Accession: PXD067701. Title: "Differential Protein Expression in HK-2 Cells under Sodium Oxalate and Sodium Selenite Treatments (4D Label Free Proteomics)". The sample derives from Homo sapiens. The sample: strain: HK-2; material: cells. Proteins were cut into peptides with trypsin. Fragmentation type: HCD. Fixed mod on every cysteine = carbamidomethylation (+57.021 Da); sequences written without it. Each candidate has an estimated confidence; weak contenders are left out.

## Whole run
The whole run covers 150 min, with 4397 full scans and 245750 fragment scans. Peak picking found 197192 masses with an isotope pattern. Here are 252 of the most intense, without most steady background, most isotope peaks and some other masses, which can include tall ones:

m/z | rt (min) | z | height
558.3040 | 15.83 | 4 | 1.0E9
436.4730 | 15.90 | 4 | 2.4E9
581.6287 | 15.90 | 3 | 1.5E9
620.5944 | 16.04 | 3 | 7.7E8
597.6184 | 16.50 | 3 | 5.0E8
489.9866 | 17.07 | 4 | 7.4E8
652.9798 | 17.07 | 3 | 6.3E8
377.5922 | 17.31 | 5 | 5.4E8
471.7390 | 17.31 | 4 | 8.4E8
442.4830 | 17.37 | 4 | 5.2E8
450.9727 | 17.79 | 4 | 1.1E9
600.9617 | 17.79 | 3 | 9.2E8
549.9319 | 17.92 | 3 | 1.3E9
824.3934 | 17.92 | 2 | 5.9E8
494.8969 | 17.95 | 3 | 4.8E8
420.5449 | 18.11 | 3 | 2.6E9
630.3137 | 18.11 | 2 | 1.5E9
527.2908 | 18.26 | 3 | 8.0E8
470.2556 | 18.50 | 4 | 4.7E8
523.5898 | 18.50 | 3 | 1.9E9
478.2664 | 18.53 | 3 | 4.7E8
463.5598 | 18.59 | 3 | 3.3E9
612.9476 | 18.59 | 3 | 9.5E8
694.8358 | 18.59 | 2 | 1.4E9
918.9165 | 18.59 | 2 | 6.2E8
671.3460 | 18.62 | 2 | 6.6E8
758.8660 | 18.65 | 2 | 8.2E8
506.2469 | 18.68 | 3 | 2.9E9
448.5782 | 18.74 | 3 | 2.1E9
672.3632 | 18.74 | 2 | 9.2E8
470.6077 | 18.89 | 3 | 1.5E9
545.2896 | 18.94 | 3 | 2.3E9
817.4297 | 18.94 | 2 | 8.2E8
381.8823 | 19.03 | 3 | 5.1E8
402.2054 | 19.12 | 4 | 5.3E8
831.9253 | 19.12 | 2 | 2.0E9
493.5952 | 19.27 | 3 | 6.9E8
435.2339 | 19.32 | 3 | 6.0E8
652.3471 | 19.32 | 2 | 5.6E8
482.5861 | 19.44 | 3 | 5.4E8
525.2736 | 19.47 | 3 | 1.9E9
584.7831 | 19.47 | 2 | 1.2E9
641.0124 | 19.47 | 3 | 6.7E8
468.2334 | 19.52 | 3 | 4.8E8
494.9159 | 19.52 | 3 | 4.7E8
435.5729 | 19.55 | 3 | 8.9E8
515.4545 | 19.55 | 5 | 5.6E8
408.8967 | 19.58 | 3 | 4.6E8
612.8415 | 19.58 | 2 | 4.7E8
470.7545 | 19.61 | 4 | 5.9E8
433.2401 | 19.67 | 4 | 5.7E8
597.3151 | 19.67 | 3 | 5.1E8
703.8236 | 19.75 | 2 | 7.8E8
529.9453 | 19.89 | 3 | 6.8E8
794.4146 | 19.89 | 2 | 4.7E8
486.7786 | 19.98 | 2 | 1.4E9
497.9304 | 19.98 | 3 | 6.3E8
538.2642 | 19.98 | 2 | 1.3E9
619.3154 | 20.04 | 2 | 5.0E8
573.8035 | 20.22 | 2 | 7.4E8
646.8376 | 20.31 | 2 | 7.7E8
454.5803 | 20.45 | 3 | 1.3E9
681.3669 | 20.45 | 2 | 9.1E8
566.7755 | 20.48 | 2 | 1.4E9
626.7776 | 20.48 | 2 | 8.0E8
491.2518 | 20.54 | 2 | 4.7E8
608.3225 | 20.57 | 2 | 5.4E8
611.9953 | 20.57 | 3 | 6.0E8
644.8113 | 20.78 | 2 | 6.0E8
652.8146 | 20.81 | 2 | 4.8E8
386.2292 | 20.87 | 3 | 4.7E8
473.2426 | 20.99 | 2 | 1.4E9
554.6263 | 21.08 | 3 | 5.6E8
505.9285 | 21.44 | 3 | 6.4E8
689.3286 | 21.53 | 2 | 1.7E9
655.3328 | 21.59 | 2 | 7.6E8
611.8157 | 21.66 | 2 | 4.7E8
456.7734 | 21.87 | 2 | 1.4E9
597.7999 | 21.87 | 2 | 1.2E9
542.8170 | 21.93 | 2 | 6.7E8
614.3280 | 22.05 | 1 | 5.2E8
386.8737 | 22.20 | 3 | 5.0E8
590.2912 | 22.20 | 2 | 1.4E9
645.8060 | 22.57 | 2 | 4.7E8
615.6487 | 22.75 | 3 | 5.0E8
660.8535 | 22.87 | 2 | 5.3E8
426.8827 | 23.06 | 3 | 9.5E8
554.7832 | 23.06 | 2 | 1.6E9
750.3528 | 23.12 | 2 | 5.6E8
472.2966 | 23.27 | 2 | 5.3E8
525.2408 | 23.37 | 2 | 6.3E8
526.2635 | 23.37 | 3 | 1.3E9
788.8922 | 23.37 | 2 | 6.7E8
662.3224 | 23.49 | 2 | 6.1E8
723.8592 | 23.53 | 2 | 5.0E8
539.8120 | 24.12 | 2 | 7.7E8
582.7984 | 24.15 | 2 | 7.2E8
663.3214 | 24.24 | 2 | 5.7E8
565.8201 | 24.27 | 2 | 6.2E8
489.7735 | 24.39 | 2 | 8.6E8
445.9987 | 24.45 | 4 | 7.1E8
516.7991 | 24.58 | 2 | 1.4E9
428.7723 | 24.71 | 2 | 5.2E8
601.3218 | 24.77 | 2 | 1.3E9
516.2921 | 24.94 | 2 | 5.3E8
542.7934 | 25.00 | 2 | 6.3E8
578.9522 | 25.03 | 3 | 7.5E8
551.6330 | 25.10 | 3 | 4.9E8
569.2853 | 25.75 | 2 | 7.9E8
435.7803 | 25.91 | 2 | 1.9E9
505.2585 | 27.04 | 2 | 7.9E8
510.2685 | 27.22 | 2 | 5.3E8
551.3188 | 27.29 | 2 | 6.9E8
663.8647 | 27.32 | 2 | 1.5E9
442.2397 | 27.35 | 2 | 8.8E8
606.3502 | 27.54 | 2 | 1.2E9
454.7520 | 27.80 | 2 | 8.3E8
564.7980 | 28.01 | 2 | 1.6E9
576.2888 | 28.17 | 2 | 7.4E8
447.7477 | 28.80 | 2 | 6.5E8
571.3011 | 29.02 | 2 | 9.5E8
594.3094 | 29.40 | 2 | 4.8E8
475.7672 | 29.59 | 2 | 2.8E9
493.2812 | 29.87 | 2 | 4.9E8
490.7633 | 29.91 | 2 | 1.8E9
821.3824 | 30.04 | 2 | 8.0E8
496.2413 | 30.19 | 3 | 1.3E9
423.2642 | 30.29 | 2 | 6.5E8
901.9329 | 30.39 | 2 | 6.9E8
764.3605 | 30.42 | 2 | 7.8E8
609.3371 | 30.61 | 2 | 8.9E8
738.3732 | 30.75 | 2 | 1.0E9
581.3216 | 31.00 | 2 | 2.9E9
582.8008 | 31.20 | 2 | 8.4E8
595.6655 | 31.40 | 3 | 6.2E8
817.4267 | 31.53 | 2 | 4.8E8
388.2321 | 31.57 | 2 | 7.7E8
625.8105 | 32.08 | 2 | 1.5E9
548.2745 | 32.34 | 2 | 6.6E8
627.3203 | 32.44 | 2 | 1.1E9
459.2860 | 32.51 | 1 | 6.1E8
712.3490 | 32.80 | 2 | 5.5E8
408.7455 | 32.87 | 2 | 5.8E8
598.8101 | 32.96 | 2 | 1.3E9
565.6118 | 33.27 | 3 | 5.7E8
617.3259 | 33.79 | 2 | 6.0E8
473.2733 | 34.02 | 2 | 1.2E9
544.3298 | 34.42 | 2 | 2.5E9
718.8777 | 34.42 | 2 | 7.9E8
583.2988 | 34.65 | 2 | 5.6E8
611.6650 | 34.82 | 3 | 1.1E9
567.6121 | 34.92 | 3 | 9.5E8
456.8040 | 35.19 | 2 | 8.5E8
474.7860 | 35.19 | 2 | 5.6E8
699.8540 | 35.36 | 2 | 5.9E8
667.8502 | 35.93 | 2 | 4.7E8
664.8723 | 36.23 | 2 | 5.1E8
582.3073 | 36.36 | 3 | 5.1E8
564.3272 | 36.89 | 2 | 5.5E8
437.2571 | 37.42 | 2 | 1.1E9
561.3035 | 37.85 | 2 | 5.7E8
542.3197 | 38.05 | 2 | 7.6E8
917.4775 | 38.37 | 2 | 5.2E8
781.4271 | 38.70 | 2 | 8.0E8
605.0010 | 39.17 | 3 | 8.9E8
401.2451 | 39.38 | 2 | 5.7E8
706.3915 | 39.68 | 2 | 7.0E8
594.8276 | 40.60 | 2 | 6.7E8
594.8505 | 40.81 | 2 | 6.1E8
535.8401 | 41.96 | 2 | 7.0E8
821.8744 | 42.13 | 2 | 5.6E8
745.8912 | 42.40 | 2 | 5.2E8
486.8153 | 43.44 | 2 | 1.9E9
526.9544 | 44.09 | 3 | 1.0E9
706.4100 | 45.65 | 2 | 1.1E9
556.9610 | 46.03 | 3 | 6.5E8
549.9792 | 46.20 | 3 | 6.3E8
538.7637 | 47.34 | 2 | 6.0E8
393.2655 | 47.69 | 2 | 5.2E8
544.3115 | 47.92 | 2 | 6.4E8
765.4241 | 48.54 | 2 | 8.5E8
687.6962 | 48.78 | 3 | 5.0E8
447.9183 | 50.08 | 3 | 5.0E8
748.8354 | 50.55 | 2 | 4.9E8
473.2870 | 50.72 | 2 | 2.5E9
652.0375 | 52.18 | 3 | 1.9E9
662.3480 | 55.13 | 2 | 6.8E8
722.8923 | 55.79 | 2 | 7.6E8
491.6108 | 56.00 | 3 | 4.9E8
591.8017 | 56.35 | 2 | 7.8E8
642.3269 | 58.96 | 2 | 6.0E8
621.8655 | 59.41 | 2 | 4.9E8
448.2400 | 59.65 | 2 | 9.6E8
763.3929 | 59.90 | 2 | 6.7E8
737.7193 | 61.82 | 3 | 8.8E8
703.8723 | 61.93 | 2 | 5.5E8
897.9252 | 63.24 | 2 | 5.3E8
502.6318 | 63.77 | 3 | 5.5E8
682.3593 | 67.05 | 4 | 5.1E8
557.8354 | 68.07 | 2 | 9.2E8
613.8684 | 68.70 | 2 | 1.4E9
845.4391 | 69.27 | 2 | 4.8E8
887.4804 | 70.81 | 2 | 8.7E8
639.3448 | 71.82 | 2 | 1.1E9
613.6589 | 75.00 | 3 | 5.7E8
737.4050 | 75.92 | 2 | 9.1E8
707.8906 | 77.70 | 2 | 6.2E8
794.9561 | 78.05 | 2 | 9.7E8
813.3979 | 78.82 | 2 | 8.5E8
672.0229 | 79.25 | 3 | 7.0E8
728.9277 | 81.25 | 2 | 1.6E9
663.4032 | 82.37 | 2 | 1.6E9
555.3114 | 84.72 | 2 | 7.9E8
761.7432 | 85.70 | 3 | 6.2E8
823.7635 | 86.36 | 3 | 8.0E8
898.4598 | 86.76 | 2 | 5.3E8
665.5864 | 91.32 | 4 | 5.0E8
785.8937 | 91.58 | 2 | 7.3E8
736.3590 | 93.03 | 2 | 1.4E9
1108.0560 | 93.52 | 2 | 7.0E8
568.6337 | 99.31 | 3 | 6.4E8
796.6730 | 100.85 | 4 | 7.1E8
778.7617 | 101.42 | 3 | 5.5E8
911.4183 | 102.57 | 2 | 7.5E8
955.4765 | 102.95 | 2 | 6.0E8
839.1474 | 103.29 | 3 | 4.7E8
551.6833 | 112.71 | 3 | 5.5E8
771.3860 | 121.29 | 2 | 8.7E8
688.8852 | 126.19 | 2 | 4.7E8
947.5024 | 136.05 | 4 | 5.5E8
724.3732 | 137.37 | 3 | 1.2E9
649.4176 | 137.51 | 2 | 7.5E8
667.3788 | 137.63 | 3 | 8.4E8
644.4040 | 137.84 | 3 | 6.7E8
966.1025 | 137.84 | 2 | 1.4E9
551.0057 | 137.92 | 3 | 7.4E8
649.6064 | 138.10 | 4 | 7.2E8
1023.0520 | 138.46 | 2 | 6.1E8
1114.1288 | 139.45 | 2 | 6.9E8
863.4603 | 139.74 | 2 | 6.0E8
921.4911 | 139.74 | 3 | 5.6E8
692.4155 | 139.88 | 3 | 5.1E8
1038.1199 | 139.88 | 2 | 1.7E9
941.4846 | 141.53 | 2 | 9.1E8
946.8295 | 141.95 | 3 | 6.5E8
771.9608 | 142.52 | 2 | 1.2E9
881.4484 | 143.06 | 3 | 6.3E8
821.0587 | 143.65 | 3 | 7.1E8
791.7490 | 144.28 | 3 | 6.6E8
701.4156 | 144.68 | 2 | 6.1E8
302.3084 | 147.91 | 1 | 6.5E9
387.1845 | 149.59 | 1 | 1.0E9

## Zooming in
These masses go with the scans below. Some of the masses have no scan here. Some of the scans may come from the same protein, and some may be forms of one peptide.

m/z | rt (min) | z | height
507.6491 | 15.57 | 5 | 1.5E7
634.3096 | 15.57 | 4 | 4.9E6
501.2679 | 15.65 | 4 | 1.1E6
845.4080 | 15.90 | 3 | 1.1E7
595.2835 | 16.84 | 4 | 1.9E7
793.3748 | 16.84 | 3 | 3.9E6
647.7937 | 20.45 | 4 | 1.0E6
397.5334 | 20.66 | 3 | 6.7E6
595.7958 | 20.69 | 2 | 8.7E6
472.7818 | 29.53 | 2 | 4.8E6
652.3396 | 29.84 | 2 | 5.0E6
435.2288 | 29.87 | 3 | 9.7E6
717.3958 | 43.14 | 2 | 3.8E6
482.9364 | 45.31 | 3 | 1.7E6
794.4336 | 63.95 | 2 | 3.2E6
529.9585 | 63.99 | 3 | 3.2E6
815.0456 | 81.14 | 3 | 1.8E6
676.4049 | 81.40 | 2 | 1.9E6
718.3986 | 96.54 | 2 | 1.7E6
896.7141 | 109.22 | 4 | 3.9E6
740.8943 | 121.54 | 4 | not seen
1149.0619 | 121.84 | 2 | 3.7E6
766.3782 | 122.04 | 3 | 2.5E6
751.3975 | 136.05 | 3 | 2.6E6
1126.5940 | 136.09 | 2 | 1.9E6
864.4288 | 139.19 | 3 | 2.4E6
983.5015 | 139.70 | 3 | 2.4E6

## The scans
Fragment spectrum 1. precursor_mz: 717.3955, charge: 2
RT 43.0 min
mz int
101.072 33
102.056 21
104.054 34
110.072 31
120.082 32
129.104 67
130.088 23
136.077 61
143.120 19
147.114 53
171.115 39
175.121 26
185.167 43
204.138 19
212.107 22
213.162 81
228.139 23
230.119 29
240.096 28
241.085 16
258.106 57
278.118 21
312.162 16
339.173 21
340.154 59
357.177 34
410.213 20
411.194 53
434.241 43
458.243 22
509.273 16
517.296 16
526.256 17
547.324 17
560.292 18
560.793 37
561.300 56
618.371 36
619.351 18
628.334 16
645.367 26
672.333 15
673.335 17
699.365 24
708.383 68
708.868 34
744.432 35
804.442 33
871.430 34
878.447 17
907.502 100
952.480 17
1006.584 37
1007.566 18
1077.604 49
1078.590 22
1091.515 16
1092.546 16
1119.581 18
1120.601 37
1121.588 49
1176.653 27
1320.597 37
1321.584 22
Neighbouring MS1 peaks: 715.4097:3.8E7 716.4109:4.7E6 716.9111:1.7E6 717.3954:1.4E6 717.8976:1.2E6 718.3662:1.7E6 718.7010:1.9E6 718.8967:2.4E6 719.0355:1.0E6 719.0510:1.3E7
What each peak is:
ion	m/z
a1	101.072
imm. E	102.056
y1-H2O	129.104
y1-NH3	130.088
imm. Y	136.077
int VA-CO	143.120
y1	147.114
int VA	171.115
a2	230.119
b2-H2O	240.096
b2-NH3	241.085
b2	258.106
b3-H2O	339.173
b3-NH3	340.154
b3	357.177
b4-H2O	410.213
b4-NH3	411.194
b5-H2O	509.273
y4	517.296
y5-NH3	628.334
y5	645.367
b6-H2O	672.333
b6-NH3	673.335
precursor-H2O^2	708.383
precursor-NH3^2	708.868
y6	744.432
y7	907.502
y8	1006.584
y9	1077.604
y10	1176.653
Best candidate: QEVAVYVQELQK
Certainty: 0.99

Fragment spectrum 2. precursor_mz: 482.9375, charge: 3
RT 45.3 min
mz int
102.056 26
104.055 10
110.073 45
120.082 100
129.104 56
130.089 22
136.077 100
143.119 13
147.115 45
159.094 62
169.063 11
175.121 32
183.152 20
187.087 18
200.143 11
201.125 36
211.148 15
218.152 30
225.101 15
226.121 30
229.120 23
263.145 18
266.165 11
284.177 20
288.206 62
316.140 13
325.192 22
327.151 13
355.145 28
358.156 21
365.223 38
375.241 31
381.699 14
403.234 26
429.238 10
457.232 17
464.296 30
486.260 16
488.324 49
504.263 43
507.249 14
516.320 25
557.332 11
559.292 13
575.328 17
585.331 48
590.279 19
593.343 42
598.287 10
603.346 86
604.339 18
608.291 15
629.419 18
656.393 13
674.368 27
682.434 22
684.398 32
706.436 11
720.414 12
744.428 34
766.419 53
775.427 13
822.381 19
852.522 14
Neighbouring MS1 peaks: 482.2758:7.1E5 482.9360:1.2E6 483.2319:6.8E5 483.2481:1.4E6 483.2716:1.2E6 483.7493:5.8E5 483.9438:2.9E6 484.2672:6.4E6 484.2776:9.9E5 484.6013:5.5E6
What each peak is:
ion	m/z
imm. H	110.073
imm. F	120.082
y1-H2O	129.104
y1-NH3	130.089
imm. Y	136.077
y1	147.115
a2	183.152
b2	211.148
y2-H2O	266.165
y2	284.177
int PQV	325.192
int GYH	358.156
y4	504.263
y6	674.368
y7	775.427
Best candidate: LPQVSFTAVGYHK
Certainty: 0.90

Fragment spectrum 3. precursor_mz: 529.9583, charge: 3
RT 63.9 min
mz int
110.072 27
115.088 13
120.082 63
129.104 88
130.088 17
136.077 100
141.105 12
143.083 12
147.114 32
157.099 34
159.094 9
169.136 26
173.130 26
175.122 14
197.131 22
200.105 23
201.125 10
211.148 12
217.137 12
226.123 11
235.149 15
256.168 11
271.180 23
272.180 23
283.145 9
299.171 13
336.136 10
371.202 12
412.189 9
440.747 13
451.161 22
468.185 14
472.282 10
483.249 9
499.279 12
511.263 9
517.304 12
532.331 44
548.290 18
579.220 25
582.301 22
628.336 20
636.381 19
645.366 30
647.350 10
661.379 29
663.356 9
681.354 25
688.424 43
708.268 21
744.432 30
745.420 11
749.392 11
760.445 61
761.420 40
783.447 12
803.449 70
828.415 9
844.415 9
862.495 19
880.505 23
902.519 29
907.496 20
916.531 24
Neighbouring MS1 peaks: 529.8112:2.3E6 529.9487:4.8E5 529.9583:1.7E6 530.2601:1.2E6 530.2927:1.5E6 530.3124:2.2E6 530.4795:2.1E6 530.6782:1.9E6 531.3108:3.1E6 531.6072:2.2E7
Against scan 1, the neutral mass is about 154.08 Da heavier. Shared peaks include that scan's y1, y4, y5, y6 and y7. Shifted by that mass: scan 1's b2 to 412.189 (b4 here), b3 to 511.263 (b5 here).
What each peak is:
ion	m/z
y1-H2O	129.104
y1-NH3	130.088
imm. Y	136.077
y1	147.114
b3	283.145
b4	412.189
y4-H2O	499.279
b5	511.263
y4	517.304
b6	582.301
y5-NH3	628.336
y5	645.366
b7-H2O	663.356
b7	681.354
y6	744.432
b8	844.415
y7	907.496
Best candidate: GPQEVAVYVQELQK
Certainty: 0.99

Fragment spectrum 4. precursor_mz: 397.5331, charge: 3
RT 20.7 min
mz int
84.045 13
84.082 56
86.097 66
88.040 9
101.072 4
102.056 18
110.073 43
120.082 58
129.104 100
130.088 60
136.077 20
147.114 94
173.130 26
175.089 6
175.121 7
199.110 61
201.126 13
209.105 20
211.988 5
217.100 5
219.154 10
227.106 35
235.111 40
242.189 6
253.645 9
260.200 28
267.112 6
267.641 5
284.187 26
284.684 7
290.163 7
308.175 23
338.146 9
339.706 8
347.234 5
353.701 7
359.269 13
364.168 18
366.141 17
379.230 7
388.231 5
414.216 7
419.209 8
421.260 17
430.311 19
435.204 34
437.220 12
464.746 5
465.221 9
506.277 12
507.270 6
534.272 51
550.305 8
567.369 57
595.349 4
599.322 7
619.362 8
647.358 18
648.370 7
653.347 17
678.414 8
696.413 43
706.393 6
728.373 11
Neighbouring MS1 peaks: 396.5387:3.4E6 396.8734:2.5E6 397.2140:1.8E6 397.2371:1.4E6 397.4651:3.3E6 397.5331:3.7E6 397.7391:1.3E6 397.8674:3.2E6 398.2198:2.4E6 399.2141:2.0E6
What each peak is:
ion	m/z
imm. E-H2O	84.045
imm. K-NH3	84.082
imm. L/I	86.097
a1	88.040
imm. E	102.056
imm. H	110.073
imm. F	120.082
y1-H2O	129.104
y1-NH3	130.088
y1	147.114
a2	235.111
y2-H2O	242.189
y2	260.200
y3	347.234
y8^2	464.746
y5	599.322
y6	728.373
Best candidate: DFTVEHDSLK
Certainty: 0.99

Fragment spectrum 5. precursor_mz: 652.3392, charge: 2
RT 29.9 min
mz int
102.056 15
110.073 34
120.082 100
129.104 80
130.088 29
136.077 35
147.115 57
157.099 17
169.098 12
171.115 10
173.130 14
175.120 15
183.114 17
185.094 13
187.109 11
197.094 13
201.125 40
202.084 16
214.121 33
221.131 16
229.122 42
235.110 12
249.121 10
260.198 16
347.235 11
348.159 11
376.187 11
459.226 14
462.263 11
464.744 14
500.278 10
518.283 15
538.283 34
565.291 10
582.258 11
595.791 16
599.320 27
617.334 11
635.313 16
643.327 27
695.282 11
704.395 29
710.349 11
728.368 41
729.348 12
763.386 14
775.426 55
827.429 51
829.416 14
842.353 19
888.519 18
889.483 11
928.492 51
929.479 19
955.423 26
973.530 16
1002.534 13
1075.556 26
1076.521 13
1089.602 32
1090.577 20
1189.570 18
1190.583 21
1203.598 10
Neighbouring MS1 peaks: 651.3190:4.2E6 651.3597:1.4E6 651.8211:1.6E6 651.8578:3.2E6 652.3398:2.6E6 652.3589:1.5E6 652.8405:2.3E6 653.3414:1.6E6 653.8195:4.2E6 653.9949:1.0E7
Against scan 4, the neutral mass is about 113.09 Da heavier. Recurring here: scan 4's y1, y2, y3, y5, y6 and y8^2.
What each peak is:
ion	m/z
imm. E	102.056
imm. H	110.073
imm. F	120.082
y1-H2O	129.104
y1-NH3	130.088
y1	147.115
a2	201.125
b2	229.122
y2	260.198
y3	347.235
b3	376.187
b4-H2O	459.226
y4	462.263
y8^2	464.744
y9^2	538.283
y10^2	595.791
y5	599.320
precursor-H2O^2	643.327
y6-H2O	710.349
y6	728.368
y7	827.429
y8	928.492
y9	1075.556
y10	1190.583
Best candidate: LDFTVEHDSLK
Certainty: 0.99

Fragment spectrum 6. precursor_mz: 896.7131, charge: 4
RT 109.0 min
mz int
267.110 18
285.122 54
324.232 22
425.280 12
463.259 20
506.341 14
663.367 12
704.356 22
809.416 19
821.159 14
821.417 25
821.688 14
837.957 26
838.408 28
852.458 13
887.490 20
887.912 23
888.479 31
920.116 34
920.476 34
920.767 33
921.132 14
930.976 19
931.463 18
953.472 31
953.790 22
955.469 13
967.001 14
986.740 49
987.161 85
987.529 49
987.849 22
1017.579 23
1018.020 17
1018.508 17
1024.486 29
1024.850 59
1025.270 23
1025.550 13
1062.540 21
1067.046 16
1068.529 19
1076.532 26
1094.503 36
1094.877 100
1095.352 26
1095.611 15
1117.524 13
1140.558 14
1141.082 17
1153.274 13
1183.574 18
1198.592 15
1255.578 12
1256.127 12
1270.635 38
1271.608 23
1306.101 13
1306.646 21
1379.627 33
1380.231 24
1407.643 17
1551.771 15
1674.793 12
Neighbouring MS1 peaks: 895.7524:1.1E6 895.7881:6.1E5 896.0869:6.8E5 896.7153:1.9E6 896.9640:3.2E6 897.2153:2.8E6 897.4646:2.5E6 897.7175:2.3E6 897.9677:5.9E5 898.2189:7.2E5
What each peak is:
ion	m/z
b4-H2O	285.122
y4	463.259
y6	663.367
y14^2	809.416
b27^3	920.116
y17^2	930.976
y8	955.469
y20^2	1076.532
y21^2	1140.558
y10	1183.574
y11	1270.635
b26-NH3^2	1306.646
Best candidate: GASSPLITVFTDDKGAYSVGPLHSDLEYTVTSQK
Certainty: 0.90

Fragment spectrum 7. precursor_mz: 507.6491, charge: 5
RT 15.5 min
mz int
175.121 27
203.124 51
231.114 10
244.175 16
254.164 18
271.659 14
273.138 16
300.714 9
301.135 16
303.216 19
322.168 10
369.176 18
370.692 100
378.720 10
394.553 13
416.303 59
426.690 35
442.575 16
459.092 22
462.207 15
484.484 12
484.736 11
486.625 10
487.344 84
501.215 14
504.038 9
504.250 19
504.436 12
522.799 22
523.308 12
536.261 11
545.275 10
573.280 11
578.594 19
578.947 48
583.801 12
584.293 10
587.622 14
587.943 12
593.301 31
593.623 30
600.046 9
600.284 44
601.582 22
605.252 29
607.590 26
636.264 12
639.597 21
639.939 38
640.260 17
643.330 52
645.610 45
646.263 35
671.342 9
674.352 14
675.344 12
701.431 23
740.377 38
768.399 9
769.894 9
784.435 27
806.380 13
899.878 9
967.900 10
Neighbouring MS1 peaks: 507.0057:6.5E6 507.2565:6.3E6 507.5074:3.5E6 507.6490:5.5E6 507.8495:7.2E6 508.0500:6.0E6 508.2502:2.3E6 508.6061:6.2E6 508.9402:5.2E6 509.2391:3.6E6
What each peak is:
ion	m/z
y1	175.121
y4^2	244.175
a2	273.138
y5^2	300.714
b2	301.135
y2	303.216
b6^2	369.176
y11^3	394.553
y3	416.303
b7^2	426.690
y13^3	442.575
b8^2	462.207
y4	487.344
b4	501.215
precursor-H2O^5	504.038
precursor-NH3^5	504.250
y10^2	522.799
b5	600.284
b11^2	605.252
b18^3	607.590
b12-NH3^2	640.260
b19^3	645.610
b19^2	967.900
Best candidate: HYEAVHDAGNDSGHGGESNLALKR
Certainty: 0.99

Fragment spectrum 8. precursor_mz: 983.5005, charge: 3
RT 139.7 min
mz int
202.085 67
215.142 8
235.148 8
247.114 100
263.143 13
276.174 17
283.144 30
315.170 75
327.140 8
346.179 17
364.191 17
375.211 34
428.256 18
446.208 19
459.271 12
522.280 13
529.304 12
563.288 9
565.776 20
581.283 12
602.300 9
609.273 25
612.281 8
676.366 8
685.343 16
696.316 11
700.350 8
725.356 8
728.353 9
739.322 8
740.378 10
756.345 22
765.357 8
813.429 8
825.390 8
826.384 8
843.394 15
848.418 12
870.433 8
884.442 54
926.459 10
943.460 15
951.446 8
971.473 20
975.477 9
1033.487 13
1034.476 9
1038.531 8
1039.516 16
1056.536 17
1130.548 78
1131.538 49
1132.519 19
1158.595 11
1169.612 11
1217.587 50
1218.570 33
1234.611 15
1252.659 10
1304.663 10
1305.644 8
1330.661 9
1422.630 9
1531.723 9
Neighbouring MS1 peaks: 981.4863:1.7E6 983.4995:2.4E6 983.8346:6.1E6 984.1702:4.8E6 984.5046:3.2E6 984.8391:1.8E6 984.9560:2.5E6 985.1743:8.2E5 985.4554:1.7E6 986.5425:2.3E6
What each peak is:
ion	m/z
b2	202.085
int LT	215.142
y2	247.114
int FK	276.174
int PGQ	283.144
b3	315.170
int YY	327.140
y3	375.211
b4	428.256
int PGQY	446.208
y4	522.280
b5	529.304
y9^2	565.776
int YYFK	602.300
int PGQYY	609.273
y5	685.343
int PGQYYF	756.345
y6	848.418
b9	943.460
y8	1033.487
b10-H2O	1038.531
b10-NH3	1039.516
b10	1056.536
y9	1130.548
y10	1217.587
b12-H2O	1252.659
y11	1330.661
y13	1531.723
Best candidate: SNLLTQDNGILTFSNLSPGQYYFKPM
Certainty: 0.99

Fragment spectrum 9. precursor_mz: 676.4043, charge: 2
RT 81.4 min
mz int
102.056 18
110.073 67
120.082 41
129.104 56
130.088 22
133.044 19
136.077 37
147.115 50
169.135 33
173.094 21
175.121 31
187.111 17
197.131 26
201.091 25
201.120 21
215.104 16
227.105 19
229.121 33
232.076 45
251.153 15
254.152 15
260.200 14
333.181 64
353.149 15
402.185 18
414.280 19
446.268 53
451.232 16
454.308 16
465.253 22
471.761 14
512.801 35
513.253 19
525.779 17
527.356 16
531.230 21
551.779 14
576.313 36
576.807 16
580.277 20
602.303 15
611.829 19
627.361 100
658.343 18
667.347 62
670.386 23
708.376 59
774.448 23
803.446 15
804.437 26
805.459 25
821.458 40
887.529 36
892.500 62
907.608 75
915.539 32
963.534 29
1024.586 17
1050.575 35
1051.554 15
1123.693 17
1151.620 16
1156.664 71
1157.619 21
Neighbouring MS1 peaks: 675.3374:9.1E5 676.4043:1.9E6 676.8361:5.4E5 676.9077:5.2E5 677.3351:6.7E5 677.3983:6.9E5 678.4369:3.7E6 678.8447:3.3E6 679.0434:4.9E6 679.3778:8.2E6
What each peak is:
ion	m/z
imm. E	102.056
y1-H2O	129.104
y1-NH3	130.088
y1	147.115
b2	229.121
y2	260.200
y4	414.280
y9^2	454.308
y5	527.356
y9	907.608
y11	1123.693
Best candidate: IDSEPALVLGPLK
Certainty: 0.80

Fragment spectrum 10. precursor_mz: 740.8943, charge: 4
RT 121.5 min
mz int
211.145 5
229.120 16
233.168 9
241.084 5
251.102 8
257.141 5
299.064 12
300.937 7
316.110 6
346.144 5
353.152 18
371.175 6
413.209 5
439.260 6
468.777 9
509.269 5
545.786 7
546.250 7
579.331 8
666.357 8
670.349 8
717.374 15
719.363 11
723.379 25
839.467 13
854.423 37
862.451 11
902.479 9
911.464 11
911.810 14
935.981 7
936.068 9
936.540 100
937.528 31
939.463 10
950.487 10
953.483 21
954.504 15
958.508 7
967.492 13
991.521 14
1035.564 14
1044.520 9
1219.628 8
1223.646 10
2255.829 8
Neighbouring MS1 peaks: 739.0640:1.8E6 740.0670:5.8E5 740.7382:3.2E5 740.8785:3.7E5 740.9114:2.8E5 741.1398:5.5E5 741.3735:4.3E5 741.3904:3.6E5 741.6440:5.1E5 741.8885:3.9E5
What each peak is:
ion	m/z
b2	229.120
y11^3	413.209
y10^2	545.786
y6	666.357
y13^2	717.374
y7	723.379
y8	854.423
b15^2	862.451
y16^2	902.479
y24^3	911.464
b16^2	935.981
y9	953.483
y11-H2O	1219.628
Best candidate: LDFTVEHDSLKIEPVFHVMGFSVTGR
Certainty: 0.90

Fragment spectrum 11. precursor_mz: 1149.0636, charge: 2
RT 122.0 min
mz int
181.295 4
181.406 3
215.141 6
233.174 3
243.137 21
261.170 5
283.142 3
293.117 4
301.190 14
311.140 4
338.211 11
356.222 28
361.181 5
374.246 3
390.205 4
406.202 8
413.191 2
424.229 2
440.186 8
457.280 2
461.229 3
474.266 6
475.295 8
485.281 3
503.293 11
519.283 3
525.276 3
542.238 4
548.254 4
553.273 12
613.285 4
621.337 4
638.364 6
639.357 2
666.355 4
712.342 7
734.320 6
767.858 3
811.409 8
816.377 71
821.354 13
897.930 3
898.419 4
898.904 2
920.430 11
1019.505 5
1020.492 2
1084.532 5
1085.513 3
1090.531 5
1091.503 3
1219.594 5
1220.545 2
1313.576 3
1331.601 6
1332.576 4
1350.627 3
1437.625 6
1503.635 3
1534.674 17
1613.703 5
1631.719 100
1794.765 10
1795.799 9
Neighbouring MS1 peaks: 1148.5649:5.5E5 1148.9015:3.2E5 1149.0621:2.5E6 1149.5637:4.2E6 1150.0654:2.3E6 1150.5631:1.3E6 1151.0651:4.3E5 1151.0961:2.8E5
What each peak is:
ion	m/z
a2	215.141
b2	243.137
y3	301.190
int FY	311.140
b3-H2O	338.211
b3	356.222
int LLF	374.246
int PPSM	413.191
int LFY	424.229
y4	461.229
a4	475.295
b4-H2O	485.281
b4	503.293
y5	548.254
a5	638.364
b5	666.355
y7	734.320
y15^2	767.858
y16^2	816.377
y8	821.354
y17^2	897.930
y9	920.430
y10	1019.505
y20^2	1084.532
y11	1090.531
y12	1219.594
y13	1350.627
y14	1437.625
Best candidate: ELLFYPPSMEAVVSGESCPGK
Certainty: 0.99

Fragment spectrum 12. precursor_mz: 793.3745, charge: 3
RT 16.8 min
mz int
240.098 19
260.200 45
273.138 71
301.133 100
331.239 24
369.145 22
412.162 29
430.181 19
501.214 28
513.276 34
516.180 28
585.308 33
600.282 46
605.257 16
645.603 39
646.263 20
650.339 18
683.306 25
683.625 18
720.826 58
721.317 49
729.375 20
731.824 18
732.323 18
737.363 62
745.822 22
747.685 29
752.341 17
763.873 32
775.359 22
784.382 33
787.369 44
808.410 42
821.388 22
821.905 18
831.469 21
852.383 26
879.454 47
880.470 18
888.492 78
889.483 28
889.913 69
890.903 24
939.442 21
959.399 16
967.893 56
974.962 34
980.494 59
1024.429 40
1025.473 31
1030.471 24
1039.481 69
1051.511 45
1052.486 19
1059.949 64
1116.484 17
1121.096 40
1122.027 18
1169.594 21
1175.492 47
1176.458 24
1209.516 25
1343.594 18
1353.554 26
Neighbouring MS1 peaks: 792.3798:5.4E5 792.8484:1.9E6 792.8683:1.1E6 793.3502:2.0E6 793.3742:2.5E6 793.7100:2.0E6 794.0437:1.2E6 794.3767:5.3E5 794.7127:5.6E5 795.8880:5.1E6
Against scan 7, this peptide measures about 156.11 Da lighter. Shared peaks include that scan's b2, b4, b5, b11^2 and b19^2. Moved by the same mass: scan 7's y3 to 260.200 (y2 here), y4 to 331.239 (y3 here).
What each peak is:
ion	m/z
y2	260.200
a2	273.138
b2	301.133
y3	331.239
b3-H2O	412.162
b3	430.181
b4	501.214
y10^2	513.276
y12^2	585.308
b5	600.282
b11^2	605.257
b14^2	745.822
y22^3	747.685
y16^2	763.873
precursor-H2O^3	787.369
y17^2	821.388
y8	831.469
b7	852.383
y9	888.492
y18^2	889.913
y19^2	939.442
b19-NH3^2	959.399
b19^2	967.893
y20^2	974.962
b20^2	1024.429
y21-H2O^2	1030.471
y21^2	1039.481
b21^2	1059.949
b22^2	1116.484
y12	1169.594
b11	1209.516
b13	1353.554
Best candidate: HYEAVHDAGNDSGHGGESNLALK
Certainty: 0.99

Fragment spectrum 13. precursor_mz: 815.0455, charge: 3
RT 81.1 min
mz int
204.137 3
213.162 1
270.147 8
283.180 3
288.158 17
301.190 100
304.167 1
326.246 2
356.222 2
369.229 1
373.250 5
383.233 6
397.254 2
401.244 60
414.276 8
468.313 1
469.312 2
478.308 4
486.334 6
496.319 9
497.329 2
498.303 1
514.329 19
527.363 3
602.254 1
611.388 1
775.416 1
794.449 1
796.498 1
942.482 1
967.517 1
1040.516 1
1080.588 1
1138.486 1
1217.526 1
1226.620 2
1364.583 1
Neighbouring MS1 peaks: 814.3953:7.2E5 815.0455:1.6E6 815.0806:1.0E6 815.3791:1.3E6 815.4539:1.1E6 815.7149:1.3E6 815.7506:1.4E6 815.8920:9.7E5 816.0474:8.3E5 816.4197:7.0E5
What each peak is:
ion	m/z
y7	794.449
y9	1040.516
b11	1217.526
Best candidate: GSEHLNSYEAEWDMVNTVSFK
Certainty: 0.60

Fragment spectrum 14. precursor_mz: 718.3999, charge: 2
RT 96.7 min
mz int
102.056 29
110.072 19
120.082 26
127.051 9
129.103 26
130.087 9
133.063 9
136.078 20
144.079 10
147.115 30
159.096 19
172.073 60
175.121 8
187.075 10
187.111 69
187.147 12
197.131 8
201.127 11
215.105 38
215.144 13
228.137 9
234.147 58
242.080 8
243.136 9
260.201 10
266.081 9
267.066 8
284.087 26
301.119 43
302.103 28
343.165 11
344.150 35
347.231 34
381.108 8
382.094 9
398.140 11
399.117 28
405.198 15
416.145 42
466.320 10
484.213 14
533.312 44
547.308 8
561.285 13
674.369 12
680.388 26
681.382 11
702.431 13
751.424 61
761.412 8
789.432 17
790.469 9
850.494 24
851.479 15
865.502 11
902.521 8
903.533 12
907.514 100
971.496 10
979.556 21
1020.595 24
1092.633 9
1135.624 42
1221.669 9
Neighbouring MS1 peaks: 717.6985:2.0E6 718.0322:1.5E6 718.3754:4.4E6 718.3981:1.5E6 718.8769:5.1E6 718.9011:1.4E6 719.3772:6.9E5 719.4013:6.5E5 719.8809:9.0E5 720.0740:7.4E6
What each peak is:
ion	m/z
imm. E	102.056
y1-H2O	129.103
y1-NH3	130.087
imm. Y	136.078
y1	147.115
a2	187.111
b2	215.105
y2	260.201
b3	344.150
y6	702.431
y7	865.502
y8	979.556
y9	1092.633
y10	1221.669
Best candidate: DVEINYSLIEIK
Certainty: 0.99

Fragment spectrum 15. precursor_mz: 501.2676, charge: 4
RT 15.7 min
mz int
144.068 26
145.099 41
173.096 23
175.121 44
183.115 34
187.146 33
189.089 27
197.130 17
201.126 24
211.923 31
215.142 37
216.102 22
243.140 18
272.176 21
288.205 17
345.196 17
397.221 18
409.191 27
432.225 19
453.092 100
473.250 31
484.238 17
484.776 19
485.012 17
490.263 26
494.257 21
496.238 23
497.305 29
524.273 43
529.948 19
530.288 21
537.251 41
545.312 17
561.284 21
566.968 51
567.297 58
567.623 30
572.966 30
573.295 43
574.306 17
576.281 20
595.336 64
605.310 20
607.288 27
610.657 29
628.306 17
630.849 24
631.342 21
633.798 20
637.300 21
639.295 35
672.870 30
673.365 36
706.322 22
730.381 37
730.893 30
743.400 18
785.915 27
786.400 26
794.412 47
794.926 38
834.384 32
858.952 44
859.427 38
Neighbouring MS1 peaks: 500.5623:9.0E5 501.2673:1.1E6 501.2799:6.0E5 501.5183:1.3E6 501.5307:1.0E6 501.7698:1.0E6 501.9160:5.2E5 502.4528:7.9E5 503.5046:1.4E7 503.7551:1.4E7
What each peak is:
ion	m/z
a2	145.099
b2	173.096
y1	175.121
y3	432.225
b14^3	524.273
y13^3	529.948
y4	545.312
b15^3	566.968
b15^3 13C	567.297
y14^3	572.966
y15^3	610.657
y11^2	672.870
y5	673.365
y12^2	730.381
b14^2	785.915
y13^2	794.412
y14^2	858.952
Best candidate: ATLEQDSAKKEQQLQER
Certainty: 0.99

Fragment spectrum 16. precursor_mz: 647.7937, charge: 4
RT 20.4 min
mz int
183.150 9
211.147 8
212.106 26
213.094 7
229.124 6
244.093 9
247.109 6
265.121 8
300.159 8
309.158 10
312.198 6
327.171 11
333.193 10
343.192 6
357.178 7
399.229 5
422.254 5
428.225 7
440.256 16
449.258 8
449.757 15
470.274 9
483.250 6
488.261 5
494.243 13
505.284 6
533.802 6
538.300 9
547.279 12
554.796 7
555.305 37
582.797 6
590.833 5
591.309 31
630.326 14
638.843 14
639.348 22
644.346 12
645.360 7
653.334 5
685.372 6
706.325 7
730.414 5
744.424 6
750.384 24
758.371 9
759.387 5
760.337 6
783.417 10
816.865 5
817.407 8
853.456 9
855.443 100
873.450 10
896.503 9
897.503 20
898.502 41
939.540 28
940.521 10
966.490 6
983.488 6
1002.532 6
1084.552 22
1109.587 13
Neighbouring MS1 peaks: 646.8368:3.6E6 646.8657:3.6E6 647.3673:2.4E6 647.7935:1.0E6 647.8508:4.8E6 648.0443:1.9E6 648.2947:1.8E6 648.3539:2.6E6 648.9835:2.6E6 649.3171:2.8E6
What each peak is:
ion	m/z
y5^2	327.171
b4	494.243
y4	538.300
y5	653.334
b6	706.325
y6	750.384
Best candidate: HDLQPDPGDGTHSSAYCPDYTVR
Certainty: 0.60

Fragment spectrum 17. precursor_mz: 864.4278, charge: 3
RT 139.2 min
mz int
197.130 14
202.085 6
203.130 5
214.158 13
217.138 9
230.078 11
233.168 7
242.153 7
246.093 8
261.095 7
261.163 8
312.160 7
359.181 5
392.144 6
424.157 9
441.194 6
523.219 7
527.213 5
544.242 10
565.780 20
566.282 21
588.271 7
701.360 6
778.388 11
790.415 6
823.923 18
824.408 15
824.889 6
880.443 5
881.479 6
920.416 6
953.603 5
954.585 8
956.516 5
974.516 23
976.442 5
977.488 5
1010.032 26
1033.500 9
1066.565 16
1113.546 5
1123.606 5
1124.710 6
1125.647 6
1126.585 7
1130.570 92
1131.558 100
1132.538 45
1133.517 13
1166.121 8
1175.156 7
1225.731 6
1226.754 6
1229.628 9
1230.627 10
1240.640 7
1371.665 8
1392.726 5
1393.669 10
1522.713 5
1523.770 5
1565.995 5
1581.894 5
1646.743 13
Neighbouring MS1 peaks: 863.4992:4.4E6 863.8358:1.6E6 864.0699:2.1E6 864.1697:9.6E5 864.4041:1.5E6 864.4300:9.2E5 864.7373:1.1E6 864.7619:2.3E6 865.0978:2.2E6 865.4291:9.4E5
What each peak is:
ion	m/z
a2	217.138
y6	778.388
y14^2	880.443
b19-H2O^2	1132.538
y13	1646.743
Best candidate: MLPVDEFLPIMFDQHPNEQYK
Certainty: 0.60

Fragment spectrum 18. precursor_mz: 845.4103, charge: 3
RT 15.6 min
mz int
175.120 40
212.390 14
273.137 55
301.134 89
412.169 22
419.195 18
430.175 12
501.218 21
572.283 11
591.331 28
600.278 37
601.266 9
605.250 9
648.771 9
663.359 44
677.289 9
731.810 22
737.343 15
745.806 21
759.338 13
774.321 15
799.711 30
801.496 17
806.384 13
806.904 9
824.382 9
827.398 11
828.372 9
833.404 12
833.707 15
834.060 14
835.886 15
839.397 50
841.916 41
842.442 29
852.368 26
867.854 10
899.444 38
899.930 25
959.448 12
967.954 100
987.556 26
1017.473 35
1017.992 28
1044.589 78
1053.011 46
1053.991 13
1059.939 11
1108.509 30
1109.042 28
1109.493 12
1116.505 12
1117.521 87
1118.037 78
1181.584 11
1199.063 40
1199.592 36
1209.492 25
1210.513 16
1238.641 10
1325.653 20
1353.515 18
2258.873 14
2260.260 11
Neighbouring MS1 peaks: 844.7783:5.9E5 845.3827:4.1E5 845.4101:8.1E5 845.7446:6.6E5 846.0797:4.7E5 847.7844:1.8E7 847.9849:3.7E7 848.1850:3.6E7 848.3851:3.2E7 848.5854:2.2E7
The same neutral mass as scan 7, in a different charge state and at about the same time. Shared peaks include that scan's b2, b4, b5, b11^2 and y1.
What each peak is:
ion	m/z
y1	175.120
a2	273.137
b2	301.134
b3-H2O	412.169
b3	430.175
b4	501.218
a5	572.283
y11^2	591.331
b5	600.278
b11^2	605.250
b12^2	648.771
y13^2	663.359
b13^2	677.289
b6	737.343
b14^2	745.806
b15^2	774.321
y23^3	799.711
y7	801.496
y16^2	806.384
y17-NH3^2	833.404
precursor-H2O^3	839.397
y17^2	841.916
b7	852.368
y18^2	899.444
y19-NH3^2	959.448
y19^2	967.954
y9	987.556
y20^2	1017.473
y10	1044.589
y21^2	1053.011
b21^2	1059.939
y22-H2O^2	1108.509
b22^2	1116.505
y22^2	1117.521
y23^2	1199.063
b11	1209.492
y12	1238.641
Best candidate: HYEAVHDAGNDSGHGGESNLALKR
Certainty: 0.99

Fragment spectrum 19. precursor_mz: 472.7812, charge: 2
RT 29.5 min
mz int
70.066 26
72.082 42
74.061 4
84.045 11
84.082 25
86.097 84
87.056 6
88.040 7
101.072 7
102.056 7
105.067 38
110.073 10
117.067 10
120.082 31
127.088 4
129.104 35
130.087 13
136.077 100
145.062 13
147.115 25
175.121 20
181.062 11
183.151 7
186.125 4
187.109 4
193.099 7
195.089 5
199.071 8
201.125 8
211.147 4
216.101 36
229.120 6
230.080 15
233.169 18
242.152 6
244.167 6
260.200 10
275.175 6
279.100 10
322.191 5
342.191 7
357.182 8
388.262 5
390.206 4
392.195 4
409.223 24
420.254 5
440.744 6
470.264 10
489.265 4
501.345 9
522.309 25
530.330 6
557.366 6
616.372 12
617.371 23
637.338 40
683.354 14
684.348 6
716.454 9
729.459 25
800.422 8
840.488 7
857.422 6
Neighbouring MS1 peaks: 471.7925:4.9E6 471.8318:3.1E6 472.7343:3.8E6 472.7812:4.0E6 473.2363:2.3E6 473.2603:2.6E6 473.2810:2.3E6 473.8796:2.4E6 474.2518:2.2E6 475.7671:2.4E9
What each peak is:
ion	m/z
imm. Q-NH3	84.045
imm. K-NH3	84.082
imm. L/I	86.097
imm. D	88.040
imm. Q	101.072
y1-H2O	129.104
y1-NH3	130.087
y1	147.115
b2-NH3	199.071
b2	216.101
y2	260.200
int QLD	357.182
y3	388.262
y7-H2O^2	420.254
int QLDI	470.264
y4	501.345
y5	616.372
y6	729.459
y7-NH3	840.488
Best candidate: SQLDIQIK
Certainty: 0.99

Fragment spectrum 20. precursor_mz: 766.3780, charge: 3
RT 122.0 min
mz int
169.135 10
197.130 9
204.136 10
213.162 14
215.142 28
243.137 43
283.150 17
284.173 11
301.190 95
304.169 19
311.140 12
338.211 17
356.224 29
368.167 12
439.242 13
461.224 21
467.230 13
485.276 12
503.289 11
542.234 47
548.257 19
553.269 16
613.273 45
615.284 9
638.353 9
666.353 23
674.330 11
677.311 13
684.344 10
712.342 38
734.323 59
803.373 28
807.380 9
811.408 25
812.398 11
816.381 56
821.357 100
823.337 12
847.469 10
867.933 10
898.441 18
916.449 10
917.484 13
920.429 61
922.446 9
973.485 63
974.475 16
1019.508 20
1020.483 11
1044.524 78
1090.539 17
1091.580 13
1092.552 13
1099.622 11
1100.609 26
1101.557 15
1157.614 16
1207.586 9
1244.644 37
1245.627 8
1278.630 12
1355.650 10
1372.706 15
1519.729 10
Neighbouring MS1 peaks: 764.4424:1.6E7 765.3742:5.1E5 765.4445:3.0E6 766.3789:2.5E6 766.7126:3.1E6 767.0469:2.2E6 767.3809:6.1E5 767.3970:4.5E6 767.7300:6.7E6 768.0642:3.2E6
Same neutral mass as scan 11, in a different charge state and at about the same time. Shared peaks include scan 11's y4, y5, y7, y8, y9, y10, y11 and y16^2.
What each peak is:
ion	m/z
y2	204.136
a2	215.142
b2	243.137
y3	301.190
b3-H2O	338.211
b3	356.224
y4	461.224
b4-H2O	485.276
b4	503.289
int PPSME	542.234
y5	548.257
int PPSMEA	613.273
b5	666.353
y7	734.323
y16-H2O^2	807.380
y16^2	816.381
y8	821.357
y9	920.429
y10	1019.508
y11	1090.539
b10	1207.586
b11	1278.630
Best candidate: ELLFYPPSMEAVVSGESCPGK
Certainty: 0.99

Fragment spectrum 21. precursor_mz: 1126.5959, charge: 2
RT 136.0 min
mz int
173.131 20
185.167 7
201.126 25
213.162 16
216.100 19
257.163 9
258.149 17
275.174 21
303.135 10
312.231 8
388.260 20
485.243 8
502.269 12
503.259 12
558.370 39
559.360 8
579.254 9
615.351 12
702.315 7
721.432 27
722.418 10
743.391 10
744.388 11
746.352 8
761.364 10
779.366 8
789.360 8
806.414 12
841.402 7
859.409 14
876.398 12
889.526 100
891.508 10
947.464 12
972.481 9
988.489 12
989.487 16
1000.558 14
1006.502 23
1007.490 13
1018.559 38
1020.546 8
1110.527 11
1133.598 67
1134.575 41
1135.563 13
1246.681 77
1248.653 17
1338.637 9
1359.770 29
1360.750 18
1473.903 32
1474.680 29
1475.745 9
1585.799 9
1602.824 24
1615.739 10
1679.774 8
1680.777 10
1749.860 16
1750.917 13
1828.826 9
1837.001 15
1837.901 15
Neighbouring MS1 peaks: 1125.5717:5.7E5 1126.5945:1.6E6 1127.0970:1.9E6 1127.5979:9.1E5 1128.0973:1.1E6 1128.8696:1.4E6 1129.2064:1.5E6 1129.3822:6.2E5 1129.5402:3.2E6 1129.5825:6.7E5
What each peak is:
ion	m/z
a2	173.131
b2	201.126
int SQ	216.100
y2-H2O	257.163
y2-NH3	258.149
y2	275.174
int SQS	303.135
y3	388.260
b5-H2O	485.243
int PAYGL	502.269
y5	558.370
y6	721.432
b7	779.366
y8	889.526
b9-H2O	988.489
y9-H2O	1000.558
b9	1006.502
y9	1018.559
y10	1133.598
y11	1246.681
y12	1359.770
Best candidate: SLSQSFENLLDEPAYGLIQK
Certainty: 0.99

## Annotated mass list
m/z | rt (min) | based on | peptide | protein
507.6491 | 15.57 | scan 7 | HYEAVHDAGNDSGHGGESNLALKR | EEA1
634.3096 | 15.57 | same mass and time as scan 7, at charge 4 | HYEAVHDAGNDSGHGGESNLALKR | EEA1
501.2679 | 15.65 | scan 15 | ATLEQDSAKKEQQLQER | EEA1
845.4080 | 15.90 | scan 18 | HYEAVHDAGNDSGHGGESNLALKR | EEA1
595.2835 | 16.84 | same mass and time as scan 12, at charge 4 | HYEAVHDAGNDSGHGGESNLALK | EEA1
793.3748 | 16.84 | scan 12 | HYEAVHDAGNDSGHGGESNLALK | EEA1
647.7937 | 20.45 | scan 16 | HDLQPDPGDGTHSSAYCPDYTVR (uncertain) | CNNM3, if the peptide is right
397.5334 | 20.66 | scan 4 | DFTVEHDSLK | NOMO2 (or a close relative)
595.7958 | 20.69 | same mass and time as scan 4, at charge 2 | DFTVEHDSLK | NOMO2 (or a close relative)
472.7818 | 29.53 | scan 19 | SQLDIQIK | EEA1
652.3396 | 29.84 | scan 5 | LDFTVEHDSLK | NOMO2 (or a close relative)
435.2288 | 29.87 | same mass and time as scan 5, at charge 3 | LDFTVEHDSLK | NOMO2 (or a close relative)
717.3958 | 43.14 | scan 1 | QEVAVYVQELQK | EEA1
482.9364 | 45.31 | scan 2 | LPQVSFTAVGYHK | NOMO2 (or a close relative)
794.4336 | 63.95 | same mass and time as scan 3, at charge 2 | GPQEVAVYVQELQK | EEA1
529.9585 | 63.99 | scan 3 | GPQEVAVYVQELQK | EEA1
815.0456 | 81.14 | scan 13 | GSEHLNSYEAEWDMVNTVSFK (uncertain) | TBC1D15, if the peptide is right
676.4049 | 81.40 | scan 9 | IDSEPALVLGPLK (uncertain) | NOMO2 (or a close relative), if the peptide is right
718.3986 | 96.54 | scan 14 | DVEINYSLIEIK | NOMO2 (or a close relative)
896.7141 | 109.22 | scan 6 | GASSPLITVFTDDKGAYSVGPLHSDLEYTVTSQK | NOMO2 (or a close relative)
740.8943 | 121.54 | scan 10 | LDFTVEHDSLKIEPVFHVMGFSVTGR | NOMO2 (or a close relative)
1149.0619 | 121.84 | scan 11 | ELLFYPPSMEAVVSGESCPGK | NOMO2 (or a close relative)
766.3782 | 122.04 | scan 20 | ELLFYPPSMEAVVSGESCPGK | NOMO2 (or a close relative)
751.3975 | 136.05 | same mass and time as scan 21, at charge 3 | SLSQSFENLLDEPAYGLIQK | a variant or close relative of TBC1D15
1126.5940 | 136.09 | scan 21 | SLSQSFENLLDEPAYGLIQK | a variant or close relative of TBC1D15
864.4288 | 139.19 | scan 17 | MLPVDEFLPIMFDQHPNEQYK (uncertain) | CERCAM, if the peptide is right
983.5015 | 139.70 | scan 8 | SNLLTQDNGILTFSNLSPGQYYFKPM | NOMO2 (or a close relative)

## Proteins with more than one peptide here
- Scans 1, 3, 7, 12, 15, 18 and 19: 6 peptides of Early endosome antigen 1 (EEA1, Q15075). These scans cover residues 59-82, 279-292, 638-645 and 1085-1101 of its 1411 residues.
- Scans 2, 4, 5, 6, 8, 10, 11, 14 and 20: 8 peptides of BOS complex subunit NOMO2 (NOMO2, Q5JPE7). These scans cover residues 46-57, 309-334, 771-791, 822-855, 904-929 and 1127-1139 of its 1267 residues. Each could also come from a close relative. Scan 9 may belong here too.